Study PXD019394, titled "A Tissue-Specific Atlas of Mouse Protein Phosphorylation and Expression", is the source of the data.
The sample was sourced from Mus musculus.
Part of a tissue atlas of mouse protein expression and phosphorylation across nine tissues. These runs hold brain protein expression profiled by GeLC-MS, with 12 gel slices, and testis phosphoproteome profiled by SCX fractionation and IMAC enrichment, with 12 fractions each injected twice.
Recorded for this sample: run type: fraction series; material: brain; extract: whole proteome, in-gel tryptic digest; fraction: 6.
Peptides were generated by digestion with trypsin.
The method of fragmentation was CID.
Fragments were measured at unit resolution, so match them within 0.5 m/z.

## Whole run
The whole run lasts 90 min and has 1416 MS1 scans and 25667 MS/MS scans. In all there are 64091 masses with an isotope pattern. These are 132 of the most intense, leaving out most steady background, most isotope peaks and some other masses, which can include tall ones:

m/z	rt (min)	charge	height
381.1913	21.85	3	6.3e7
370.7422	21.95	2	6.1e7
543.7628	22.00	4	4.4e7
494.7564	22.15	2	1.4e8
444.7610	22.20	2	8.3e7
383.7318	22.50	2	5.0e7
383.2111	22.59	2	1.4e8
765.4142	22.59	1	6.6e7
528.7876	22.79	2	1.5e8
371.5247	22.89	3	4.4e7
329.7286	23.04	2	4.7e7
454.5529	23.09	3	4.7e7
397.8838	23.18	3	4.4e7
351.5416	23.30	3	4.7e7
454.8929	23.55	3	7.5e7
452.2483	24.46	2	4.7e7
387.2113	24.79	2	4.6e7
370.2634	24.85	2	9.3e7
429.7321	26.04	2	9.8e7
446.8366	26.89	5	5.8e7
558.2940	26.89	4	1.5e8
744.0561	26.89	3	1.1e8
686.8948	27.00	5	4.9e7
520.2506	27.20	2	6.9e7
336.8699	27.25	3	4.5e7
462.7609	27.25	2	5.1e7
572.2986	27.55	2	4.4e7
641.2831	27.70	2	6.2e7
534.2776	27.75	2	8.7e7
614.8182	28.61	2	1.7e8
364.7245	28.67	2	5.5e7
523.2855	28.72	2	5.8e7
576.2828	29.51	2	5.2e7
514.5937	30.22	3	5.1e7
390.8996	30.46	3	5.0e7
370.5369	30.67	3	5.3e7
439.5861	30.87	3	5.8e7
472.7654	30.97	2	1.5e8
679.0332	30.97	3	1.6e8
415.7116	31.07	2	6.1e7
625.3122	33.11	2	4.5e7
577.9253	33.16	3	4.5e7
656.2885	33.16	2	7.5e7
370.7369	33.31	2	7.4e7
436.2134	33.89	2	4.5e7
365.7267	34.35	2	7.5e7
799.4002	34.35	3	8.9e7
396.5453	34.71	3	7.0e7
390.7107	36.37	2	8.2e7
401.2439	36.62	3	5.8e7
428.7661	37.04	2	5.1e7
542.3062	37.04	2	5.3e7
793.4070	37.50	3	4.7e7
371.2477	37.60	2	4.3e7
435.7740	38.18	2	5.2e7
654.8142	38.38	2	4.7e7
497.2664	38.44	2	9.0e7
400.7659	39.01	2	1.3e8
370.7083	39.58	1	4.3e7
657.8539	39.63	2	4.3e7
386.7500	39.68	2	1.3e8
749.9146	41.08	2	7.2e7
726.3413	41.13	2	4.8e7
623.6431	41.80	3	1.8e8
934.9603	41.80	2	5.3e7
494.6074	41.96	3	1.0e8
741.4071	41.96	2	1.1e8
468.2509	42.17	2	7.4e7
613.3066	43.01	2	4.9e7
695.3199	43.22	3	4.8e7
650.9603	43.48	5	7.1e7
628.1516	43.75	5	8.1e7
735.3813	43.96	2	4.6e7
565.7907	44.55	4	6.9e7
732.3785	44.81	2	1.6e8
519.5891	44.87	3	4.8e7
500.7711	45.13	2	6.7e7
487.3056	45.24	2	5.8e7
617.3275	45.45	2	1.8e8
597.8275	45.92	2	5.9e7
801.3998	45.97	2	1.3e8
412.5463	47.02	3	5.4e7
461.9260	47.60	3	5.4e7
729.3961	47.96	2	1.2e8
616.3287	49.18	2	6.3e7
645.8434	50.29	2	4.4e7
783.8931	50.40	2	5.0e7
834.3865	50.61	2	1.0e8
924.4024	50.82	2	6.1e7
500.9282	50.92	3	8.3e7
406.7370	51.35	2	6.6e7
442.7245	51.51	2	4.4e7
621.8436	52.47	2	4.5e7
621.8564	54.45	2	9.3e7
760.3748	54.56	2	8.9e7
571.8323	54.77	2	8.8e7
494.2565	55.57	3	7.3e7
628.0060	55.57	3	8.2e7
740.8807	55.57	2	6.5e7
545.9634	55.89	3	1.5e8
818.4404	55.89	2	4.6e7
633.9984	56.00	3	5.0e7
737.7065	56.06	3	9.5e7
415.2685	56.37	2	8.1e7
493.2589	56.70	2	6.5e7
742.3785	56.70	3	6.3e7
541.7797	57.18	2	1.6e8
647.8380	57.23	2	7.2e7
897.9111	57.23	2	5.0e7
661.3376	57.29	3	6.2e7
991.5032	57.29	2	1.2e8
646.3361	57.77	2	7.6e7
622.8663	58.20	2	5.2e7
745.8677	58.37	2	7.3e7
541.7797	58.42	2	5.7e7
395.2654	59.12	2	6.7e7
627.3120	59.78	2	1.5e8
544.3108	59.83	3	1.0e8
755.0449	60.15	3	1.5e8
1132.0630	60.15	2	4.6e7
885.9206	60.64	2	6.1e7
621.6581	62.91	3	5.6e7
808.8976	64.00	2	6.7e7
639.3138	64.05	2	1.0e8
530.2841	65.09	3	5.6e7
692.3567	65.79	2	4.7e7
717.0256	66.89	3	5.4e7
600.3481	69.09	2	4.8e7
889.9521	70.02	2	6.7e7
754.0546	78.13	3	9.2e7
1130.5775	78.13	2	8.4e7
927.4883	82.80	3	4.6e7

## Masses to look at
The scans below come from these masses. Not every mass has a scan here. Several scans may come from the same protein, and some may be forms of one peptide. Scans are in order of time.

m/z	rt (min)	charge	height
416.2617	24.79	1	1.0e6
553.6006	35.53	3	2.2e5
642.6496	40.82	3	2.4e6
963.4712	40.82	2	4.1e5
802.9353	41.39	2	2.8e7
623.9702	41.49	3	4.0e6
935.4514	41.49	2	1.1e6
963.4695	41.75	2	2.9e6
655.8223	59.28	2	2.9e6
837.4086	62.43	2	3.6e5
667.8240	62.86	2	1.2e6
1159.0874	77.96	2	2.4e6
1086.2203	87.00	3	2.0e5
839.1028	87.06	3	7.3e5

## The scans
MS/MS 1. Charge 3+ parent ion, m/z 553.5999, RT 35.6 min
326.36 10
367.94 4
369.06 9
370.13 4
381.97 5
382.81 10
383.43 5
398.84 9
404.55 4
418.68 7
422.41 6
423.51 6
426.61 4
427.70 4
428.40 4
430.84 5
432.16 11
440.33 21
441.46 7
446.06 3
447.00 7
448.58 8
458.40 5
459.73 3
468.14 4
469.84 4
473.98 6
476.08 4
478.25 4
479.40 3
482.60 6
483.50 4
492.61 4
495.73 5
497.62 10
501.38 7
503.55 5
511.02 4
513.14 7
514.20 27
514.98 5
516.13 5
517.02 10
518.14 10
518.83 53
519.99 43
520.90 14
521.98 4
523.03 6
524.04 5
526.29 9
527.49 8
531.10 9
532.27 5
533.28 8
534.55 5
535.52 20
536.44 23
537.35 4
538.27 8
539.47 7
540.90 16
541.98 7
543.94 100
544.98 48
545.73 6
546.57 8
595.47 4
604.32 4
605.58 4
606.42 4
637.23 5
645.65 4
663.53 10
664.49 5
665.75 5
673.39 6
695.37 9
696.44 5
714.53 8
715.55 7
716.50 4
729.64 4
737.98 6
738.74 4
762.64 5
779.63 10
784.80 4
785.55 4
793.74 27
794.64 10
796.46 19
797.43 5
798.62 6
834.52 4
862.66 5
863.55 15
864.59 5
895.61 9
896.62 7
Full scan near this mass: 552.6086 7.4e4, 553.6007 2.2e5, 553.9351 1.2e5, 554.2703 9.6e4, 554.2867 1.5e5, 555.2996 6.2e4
Best hit: unidentified

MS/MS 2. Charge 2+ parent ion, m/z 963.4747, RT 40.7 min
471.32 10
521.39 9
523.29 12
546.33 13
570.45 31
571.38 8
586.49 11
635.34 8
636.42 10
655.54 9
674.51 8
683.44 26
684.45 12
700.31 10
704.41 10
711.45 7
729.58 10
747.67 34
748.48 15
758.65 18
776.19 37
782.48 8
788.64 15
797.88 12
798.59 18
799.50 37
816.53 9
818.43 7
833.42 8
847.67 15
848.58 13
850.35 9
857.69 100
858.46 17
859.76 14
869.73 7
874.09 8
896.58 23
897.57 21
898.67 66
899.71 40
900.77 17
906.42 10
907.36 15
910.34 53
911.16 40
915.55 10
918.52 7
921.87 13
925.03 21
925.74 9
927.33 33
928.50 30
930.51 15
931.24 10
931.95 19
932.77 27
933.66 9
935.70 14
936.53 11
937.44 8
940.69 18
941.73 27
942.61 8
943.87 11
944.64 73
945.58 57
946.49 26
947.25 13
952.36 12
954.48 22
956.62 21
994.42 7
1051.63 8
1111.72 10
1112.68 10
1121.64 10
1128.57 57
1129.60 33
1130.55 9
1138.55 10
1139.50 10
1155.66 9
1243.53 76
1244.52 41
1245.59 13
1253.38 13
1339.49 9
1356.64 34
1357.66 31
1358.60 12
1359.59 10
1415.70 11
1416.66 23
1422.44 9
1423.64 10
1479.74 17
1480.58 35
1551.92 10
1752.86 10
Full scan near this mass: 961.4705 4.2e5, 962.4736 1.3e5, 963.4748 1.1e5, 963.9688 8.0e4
Best hit: IVYGHLDD[Carbamidomethyl]PANQEIER
How sure: 90%
Next best: none
Peak annotations: 546.33 (y4) | 570.45 (b5) | 571.38 (b5 M+1) | 674.51 (y5) | 683.44 (b6) | 684.45 (b6 M+1) | 747.67 (y12 2+) | 776.19 (y13 2+) | 798.59 (b7) | 857.69 (y14 2+) | 954.48 (precursor-H2O 2+) | 956.62 (y8) | 1128.57 (y9) | 1129.60 (y9 M+1) | 1138.55 (b10) | 1243.53 (y10) | 1244.52 (y10 M+1) | 1356.64 (y11) | 1357.66 (y11 M+1)

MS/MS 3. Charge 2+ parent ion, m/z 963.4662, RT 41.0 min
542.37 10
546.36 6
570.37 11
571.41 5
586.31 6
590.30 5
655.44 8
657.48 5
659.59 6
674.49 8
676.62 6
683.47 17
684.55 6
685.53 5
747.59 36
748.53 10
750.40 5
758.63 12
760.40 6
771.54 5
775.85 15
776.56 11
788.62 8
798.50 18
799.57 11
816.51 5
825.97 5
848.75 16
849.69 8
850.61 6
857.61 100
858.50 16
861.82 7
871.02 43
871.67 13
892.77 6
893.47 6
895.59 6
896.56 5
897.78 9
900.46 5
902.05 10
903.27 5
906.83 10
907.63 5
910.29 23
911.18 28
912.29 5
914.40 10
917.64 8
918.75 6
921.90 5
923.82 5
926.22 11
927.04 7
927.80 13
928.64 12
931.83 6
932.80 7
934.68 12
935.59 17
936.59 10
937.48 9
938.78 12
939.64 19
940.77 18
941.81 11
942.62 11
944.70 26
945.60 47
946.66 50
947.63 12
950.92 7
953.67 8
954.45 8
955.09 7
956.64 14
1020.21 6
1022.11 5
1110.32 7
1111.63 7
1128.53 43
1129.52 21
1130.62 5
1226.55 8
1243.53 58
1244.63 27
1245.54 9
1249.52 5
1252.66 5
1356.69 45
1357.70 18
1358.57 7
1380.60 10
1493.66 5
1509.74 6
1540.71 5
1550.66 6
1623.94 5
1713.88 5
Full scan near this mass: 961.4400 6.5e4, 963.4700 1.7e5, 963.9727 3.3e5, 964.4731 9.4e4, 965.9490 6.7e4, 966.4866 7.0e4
The same precursor as scan 2 and at about the same time. Shared peaks include that scan's y5, y8, y9, y10, y11, y12 2+, y13 2+ and y14 2+.
Best hit: IVYGHLDD[Carbamidomethyl]PANQEIER
How sure: 90%
Next best: none
Peak annotations: 542.37 (a5) | 546.36 (y4) | 570.37 (b5) | 571.41 (b5 M+1) | 655.44 (a6) | 674.49 (y5) | 683.47 (b6) | 684.55 (b6 M+1) | 747.59 (y12 2+) | 775.85 (y13 2+) | 798.50 (b7) | 799.57 (b7 M+1) | 857.61 (y14 2+) | 954.45 (precursor-H2O 2+) | 956.64 (y8) | 1111.63 (y9-NH3) | 1128.53 (y9) | 1129.52 (y9 M+1) | 1226.55 (y10-NH3) | 1243.53 (y10) | 1244.63 (y10 M+1) | 1252.66 (b11) | 1356.69 (y11) | 1357.70 (y11 M+1) | 1380.60 (b12) | 1493.66 (y12) | 1509.74 (b13) | 1713.88 (y14)

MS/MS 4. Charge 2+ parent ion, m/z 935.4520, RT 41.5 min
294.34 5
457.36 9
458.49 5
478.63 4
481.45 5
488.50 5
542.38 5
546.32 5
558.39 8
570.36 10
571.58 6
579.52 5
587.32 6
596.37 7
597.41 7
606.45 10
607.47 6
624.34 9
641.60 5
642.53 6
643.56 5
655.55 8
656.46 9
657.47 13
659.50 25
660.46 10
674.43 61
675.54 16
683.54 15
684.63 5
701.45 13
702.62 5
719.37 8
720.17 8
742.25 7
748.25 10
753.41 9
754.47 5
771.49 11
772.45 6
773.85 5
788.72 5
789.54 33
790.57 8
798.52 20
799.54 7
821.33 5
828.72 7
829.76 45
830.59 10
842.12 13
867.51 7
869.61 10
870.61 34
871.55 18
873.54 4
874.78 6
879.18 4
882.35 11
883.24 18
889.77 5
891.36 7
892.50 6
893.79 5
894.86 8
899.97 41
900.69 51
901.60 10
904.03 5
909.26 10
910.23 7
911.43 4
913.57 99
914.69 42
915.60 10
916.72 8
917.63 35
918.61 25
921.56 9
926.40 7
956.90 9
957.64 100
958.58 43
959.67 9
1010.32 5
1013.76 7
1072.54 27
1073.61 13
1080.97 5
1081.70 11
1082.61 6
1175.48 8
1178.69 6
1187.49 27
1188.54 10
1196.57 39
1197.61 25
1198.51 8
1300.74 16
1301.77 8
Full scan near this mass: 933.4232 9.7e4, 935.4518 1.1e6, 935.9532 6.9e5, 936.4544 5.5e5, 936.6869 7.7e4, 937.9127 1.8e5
Against scan 3, this peptide measures about 56.03 Da lighter. Shared peaks include scan 3's b5, b6, b7, y4 and y5. Moved by the same mass, divided by the ion's charge: scan 3's b11 to 1196.57, y9 to 1072.54, y10 to 1187.49, y11 to 1300.74, y13 2+ to 748.25.
Best hit: IVYGHLDDPAN[Deamidated]QEIER
How sure: 98%
Next best: none
Peak annotations: 542.38 (a5) | 546.32 (y4) | 570.36 (b5) | 655.55 (a6) | 656.46 (y5-H2O) | 657.47 (y5-NH3) | 674.43 (y5) | 675.54 (y5 M+1) | 683.54 (b6) | 684.63 (b6 M+1) | 748.25 (y13 2+) | 771.49 (y6-H2O) | 789.54 (y6) | 790.57 (y6 M+1) | 798.52 (b7) | 799.54 (b7 M+1) | 829.76 (y14 2+) | 879.18 (y15 2+) | 913.57 (b8) | 914.69 (b8 M+1) | 957.64 (y8) | 958.58 (y8 M+1) | 1072.54 (y9) | 1073.61 (y9 M+1) | 1081.70 (b10) | 1082.61 (b10 M+1) | 1178.69 (b11-H2O) | 1187.49 (y10) | 1188.54 (y10 M+1) | 1196.57 (b11) | 1197.61 (b11 M+1) | 1300.74 (y11) | 1301.77 (y11 M+1)

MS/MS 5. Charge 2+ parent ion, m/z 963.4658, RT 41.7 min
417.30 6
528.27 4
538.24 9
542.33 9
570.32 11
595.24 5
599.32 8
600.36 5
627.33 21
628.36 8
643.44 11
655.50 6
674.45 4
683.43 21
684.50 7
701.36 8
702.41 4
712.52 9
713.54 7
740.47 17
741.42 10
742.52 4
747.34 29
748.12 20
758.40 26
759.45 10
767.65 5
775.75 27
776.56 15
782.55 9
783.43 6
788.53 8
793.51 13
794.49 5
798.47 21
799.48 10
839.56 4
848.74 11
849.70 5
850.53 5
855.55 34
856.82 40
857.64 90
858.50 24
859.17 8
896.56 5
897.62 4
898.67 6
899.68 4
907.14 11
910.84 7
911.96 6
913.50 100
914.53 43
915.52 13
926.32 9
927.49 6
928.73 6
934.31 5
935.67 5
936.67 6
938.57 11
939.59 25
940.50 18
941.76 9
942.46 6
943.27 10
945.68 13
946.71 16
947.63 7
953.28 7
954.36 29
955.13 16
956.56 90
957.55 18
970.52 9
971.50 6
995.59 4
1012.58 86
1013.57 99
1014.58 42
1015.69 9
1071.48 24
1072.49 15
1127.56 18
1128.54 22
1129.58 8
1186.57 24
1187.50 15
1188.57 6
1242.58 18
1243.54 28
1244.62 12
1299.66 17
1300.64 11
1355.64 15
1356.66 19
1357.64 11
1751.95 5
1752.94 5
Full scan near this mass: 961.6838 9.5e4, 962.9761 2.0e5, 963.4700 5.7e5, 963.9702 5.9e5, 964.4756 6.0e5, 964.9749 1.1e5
Best hit: no peptide assigned

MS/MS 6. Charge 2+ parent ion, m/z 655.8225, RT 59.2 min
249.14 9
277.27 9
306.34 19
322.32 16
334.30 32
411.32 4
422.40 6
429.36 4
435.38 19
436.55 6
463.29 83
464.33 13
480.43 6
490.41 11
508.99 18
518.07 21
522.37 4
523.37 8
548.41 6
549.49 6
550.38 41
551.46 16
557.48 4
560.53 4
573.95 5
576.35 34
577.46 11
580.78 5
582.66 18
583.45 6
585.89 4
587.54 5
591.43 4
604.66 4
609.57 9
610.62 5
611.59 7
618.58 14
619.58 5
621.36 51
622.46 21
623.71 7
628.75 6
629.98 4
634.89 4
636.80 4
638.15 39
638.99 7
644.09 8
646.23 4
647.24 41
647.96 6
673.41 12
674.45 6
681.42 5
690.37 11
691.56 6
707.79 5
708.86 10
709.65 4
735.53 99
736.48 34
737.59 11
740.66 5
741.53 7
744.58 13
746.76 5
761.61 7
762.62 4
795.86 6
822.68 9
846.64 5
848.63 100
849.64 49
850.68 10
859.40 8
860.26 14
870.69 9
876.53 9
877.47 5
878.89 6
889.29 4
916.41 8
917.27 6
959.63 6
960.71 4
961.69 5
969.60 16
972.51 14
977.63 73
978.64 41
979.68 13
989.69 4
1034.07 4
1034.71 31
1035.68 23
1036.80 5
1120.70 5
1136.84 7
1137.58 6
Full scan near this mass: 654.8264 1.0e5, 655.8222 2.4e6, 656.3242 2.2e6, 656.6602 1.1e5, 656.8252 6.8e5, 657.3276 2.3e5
Best hit: FE[Carbamidomethyl]ELNADLFR
How sure: 65%
Next best: FEE[Carbamidomethyl]LNADLFR (prob. 10%)
These differ only in where the modification sits.
Peak annotations for the leading candidate: 306.34 (a2) | 322.32 (y2) | 334.30 (b2) | 435.38 (y3) | 436.55 (y3 M+1) | 463.29 (b3) | 464.33 (b3 M+1) | 548.41 (a4) | 550.38 (y4) | 551.46 (y4 M+1) | 576.35 (b4) | 577.46 (b4 M+1) | 582.66 (y9 2+) | 621.36 (y5) | 622.46 (y5 M+1) | 647.24 (precursor-H2O 2+) | 673.41 (b5-NH3) | 674.45 (b5-NH3 M+1) | 690.37 (b5) | 691.56 (b5 M+1) | 735.53 (y6) | 736.48 (y6 M+1) | 848.63 (y7) | 849.64 (y7 M+1) | 859.40 (b7-NH3) | 876.53 (b7) | 877.47 (b7 M+1) | 959.63 (y8-H2O) | 960.71 (y8-H2O M+1) | 972.51 (b8-NH3) | 977.63 (y8) | 978.64 (y8 M+1) | 989.69 (b8)

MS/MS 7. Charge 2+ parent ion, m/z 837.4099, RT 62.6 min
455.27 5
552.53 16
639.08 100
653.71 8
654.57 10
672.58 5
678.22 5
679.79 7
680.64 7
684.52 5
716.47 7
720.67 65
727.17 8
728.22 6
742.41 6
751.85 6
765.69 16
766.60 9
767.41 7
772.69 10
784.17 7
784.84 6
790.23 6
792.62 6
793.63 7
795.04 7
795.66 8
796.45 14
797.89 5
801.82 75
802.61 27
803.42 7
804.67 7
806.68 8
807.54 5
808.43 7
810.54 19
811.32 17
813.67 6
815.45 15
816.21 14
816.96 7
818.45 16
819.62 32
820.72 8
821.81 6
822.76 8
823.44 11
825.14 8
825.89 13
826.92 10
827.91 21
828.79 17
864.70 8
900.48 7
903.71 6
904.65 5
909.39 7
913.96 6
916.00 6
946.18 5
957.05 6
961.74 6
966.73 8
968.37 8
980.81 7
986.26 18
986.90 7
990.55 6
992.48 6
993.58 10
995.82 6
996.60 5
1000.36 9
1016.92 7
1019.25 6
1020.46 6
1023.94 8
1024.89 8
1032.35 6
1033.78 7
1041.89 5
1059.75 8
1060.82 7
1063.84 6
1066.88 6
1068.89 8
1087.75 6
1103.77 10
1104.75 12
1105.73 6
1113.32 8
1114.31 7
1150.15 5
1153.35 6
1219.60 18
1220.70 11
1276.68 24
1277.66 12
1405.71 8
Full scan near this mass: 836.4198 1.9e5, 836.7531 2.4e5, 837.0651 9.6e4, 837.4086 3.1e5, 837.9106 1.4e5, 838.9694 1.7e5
Best hit: SFYPE[Carbamidomethyl]EVSSMVLTK
How sure: 55%
Next best: SFYPEE[Carbamidomethyl]VSSMVLTK (prob. 15%)
These differ only in where the modification sits.
Peak annotations for the leading candidate: 639.08 (y11 2+) | 720.67 (y12 2+) | 765.69 (y7) | 766.60 (y7 M+1) | 810.54 (b6) | 864.70 (y8) | 909.39 (b7) | 993.58 (y9) | 1276.68 (y11) | 1277.66 (y11 M+1)

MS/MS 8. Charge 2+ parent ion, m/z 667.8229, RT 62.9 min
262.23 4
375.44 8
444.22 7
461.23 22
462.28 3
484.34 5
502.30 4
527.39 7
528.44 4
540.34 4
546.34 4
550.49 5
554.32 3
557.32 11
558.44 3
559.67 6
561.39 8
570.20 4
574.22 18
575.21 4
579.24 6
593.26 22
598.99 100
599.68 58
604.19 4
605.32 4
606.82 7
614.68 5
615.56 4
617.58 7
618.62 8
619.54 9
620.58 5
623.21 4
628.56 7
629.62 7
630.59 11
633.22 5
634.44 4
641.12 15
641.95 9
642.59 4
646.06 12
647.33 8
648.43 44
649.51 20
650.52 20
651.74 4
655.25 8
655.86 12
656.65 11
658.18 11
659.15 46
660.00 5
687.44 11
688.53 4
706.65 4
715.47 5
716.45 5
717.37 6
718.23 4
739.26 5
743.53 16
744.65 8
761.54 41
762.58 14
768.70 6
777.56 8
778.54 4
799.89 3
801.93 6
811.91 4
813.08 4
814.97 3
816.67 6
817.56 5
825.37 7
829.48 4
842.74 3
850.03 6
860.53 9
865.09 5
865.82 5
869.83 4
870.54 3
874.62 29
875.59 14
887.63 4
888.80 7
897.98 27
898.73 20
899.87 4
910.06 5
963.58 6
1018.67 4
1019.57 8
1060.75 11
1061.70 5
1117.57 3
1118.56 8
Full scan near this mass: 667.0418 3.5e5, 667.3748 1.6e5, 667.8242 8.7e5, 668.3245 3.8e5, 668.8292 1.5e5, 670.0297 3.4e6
Best hit: C[Carbamidomethyl]NE[Carbamidomethyl]IISWLDK
How sure: 75%
Next best: none
Peak annotations: 262.23 (y2) | 375.44 (y3) | 444.22 (b3-NH3) | 461.23 (b3) | 462.28 (b3 M+1) | 546.34 (a4) | 557.32 (b4-NH3) | 558.44 (b4-NH3 M+1) | 561.39 (y4) | 574.22 (b4) | 575.21 (b4 M+1) | 648.43 (y5) | 649.51 (y5 M+1) | 659.15 (precursor-H2O 2+) | 687.44 (b5) | 688.53 (b5 M+1) | 743.53 (y6-H2O) | 744.65 (y6-H2O M+1) | 761.54 (y6) | 762.58 (y6 M+1) | 874.62 (y7) | 875.59 (y7 M+1) | 1060.75 (y8) | 1061.70 (y8 M+1)

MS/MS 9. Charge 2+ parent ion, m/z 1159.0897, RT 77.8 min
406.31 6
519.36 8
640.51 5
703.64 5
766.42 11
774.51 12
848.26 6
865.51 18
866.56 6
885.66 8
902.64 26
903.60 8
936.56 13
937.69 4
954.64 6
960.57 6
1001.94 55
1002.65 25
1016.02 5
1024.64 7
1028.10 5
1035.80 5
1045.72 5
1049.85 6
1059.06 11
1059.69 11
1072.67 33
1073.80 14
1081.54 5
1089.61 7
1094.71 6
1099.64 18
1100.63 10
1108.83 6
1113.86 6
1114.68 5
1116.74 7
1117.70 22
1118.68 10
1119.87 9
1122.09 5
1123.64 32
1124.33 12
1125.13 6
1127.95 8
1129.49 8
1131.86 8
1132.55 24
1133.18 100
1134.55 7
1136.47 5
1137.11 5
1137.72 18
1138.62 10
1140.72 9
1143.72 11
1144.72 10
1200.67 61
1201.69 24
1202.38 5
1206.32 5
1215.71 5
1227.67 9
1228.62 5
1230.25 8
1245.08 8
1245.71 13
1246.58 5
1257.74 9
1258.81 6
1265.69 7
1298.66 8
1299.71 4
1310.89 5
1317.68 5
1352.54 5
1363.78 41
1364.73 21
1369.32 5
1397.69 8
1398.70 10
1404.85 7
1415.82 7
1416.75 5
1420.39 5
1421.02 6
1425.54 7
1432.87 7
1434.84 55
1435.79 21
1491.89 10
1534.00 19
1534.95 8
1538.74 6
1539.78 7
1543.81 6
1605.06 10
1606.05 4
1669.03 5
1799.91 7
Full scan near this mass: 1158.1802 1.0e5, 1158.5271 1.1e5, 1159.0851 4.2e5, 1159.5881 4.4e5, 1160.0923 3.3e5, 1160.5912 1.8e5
Best hit: SINPD[Carbamidomethyl]EAVAYGAAVQAAILSGDK
How sure: 40%
Next best: SINPDE[Carbamidomethyl]AVAYGAAVQAAILSGDK (prob. 30%)
These differ only in where the modification sits.
Peak annotations for the leading candidate: 406.31 (y4) | 519.36 (y5) | 703.64 (y7) | 766.42 (b7-H2O) | 774.51 (y8) | 865.51 (b8-H2O) | 885.66 (y9-NH3) | 902.64 (y9) | 903.60 (y9 M+1) | 936.56 (b9-H2O) | 937.69 (b9-H2O M+1) | 954.64 (b9) | 1001.94 (y20 2+) | 1059.06 (y21 2+) | 1072.67 (y11) | 1073.80 (y11 M+1) | 1089.61 (a10) | 1099.64 (b10-H2O) | 1117.70 (b10) | 1118.68 (b10 M+1) | 1143.72 (y12) | 1200.67 (y13) | 1201.69 (y13 M+1) | 1227.67 (b12-H2O) | 1245.71 (b12) | 1246.58 (b12 M+1) | 1298.66 (b13-H2O) | 1363.78 (y14) | 1364.73 (y14 M+1) | 1397.69 (b14-H2O) | 1398.70 (b14-NH3) | 1415.82 (b14) | 1434.84 (y15) | 1435.79 (y15 M+1) | 1534.00 (y16) | 1534.95 (y16 M+1) | 1543.81 (b15) | 1605.06 (y17) | 1606.05 (y17 M+1)

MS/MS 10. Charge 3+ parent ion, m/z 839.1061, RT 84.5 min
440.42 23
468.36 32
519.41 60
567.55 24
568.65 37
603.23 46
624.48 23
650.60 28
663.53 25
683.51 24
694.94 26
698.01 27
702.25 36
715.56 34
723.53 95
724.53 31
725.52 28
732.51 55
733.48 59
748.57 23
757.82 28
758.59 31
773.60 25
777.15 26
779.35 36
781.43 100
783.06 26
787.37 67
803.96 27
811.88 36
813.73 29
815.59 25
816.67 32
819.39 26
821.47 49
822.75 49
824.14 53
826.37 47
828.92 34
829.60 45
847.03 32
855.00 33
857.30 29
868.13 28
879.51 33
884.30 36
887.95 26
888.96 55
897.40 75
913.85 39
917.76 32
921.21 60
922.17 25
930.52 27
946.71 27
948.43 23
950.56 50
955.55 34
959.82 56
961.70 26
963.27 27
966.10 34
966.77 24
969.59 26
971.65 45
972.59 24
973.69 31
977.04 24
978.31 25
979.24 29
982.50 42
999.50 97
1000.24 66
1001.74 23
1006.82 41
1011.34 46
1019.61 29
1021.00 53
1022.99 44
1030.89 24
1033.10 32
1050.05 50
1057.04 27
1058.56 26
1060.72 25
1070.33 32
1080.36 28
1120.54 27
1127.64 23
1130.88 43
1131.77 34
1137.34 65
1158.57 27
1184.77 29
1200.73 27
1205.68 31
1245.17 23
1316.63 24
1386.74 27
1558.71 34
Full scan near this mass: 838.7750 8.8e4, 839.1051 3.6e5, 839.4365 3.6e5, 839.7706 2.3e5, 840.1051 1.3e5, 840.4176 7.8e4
Best hit: GVPQIEVTFDIDAN[Deamidated]GILNVSAVDK
How sure: 75%
Next best: GVPQIEVTFDIDANGILN[Deamidated]VSAVDK (prob. 10%)
These differ only in where the modification sits.
Peak annotations for the leading candidate: 519.41 (y5) | 624.48 (b6) | 715.56 (y14 2+) | 723.53 (b7) | 724.53 (b7 M+1) | 732.51 (y7) | 779.35 (b15 2+) | 897.40 (y17 2+) | 946.71 (y18 2+) | 971.65 (b9) | 972.59 (b9 M+1) | 1011.34 (y19 2+) | 1127.64 (b22 2+) | 1184.77 (y12-NH3) | 1316.63 (y13)

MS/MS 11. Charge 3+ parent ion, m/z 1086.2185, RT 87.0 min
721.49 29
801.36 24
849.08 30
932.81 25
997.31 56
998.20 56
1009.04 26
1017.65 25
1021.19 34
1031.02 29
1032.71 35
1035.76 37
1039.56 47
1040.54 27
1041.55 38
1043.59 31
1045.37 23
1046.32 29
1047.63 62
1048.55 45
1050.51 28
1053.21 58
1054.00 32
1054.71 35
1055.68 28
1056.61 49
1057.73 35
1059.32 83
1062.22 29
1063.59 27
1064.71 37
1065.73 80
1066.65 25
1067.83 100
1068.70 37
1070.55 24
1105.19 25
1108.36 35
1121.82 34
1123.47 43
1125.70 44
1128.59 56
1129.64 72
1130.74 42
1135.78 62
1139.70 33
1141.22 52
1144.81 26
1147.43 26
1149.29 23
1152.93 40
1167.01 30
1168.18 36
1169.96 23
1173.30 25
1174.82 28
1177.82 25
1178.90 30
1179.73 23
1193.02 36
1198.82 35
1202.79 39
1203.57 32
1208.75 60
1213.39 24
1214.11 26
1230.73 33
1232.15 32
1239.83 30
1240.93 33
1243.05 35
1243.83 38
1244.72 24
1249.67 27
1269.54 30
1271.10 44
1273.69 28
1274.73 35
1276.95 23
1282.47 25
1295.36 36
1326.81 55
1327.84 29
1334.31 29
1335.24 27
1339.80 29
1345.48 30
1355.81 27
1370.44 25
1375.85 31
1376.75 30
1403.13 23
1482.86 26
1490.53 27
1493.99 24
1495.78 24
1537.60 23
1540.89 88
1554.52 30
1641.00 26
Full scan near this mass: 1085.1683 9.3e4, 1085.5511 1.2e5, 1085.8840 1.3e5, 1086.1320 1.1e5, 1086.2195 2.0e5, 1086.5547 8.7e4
Best hit: VADLAIC[Carbamidomethyl]NDQLIGVAFSQSNVSSYVVDLTR at M+2
How sure: 45%
Next best: none
Peak annotations: 1039.56 (y9) | 1040.54 (y9 M+1) | 1059.32 (b20 2+) | 1213.39 (b11) | 1326.81 (b25 2+ or b12) | 1339.80 (y12) | 1482.86 (b14) | 1490.53 (b28 2+) | 1540.89 (b29 2+)

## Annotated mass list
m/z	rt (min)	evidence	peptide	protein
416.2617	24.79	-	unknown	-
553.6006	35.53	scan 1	unknown	-
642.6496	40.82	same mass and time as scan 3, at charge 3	IVYGHLDD[Carbamidomethyl]PANQEIER	Aco2
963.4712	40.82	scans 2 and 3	IVYGHLDD[Carbamidomethyl]PANQEIER	Aco2
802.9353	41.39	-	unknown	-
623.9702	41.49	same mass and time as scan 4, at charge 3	IVYGHLDDPAN[Deamidated]QEIER	Aco2
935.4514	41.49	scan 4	IVYGHLDDPAN[Deamidated]QEIER	Aco2
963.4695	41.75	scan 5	unknown	-
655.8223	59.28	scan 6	FE[Carbamidomethyl]ELNADLFR (uncertain)	Hspa8 (or a close relative), if the peptide is right
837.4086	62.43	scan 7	SFYPE[Carbamidomethyl]EVSSMVLTK (uncertain)	Hspa8, if the peptide is right
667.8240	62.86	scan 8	C[Carbamidomethyl]NE[Carbamidomethyl]IISWLDK (uncertain)	Hspa8, if the peptide is right
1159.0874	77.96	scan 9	SINPD[Carbamidomethyl]EAVAYGAAVQAAILSGDK (only a guess)	Hspa8, if the peptide is right
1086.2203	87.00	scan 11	VADLAIC[Carbamidomethyl]NDQLIGVAFSQSNVSSYVVDLTR at M+2 (only a guess)	Katnb1, if the peptide is right
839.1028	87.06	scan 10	GVPQIEVTFDIDAN[Deamidated]GILNVSAVDK (site uncertain)	Hspa8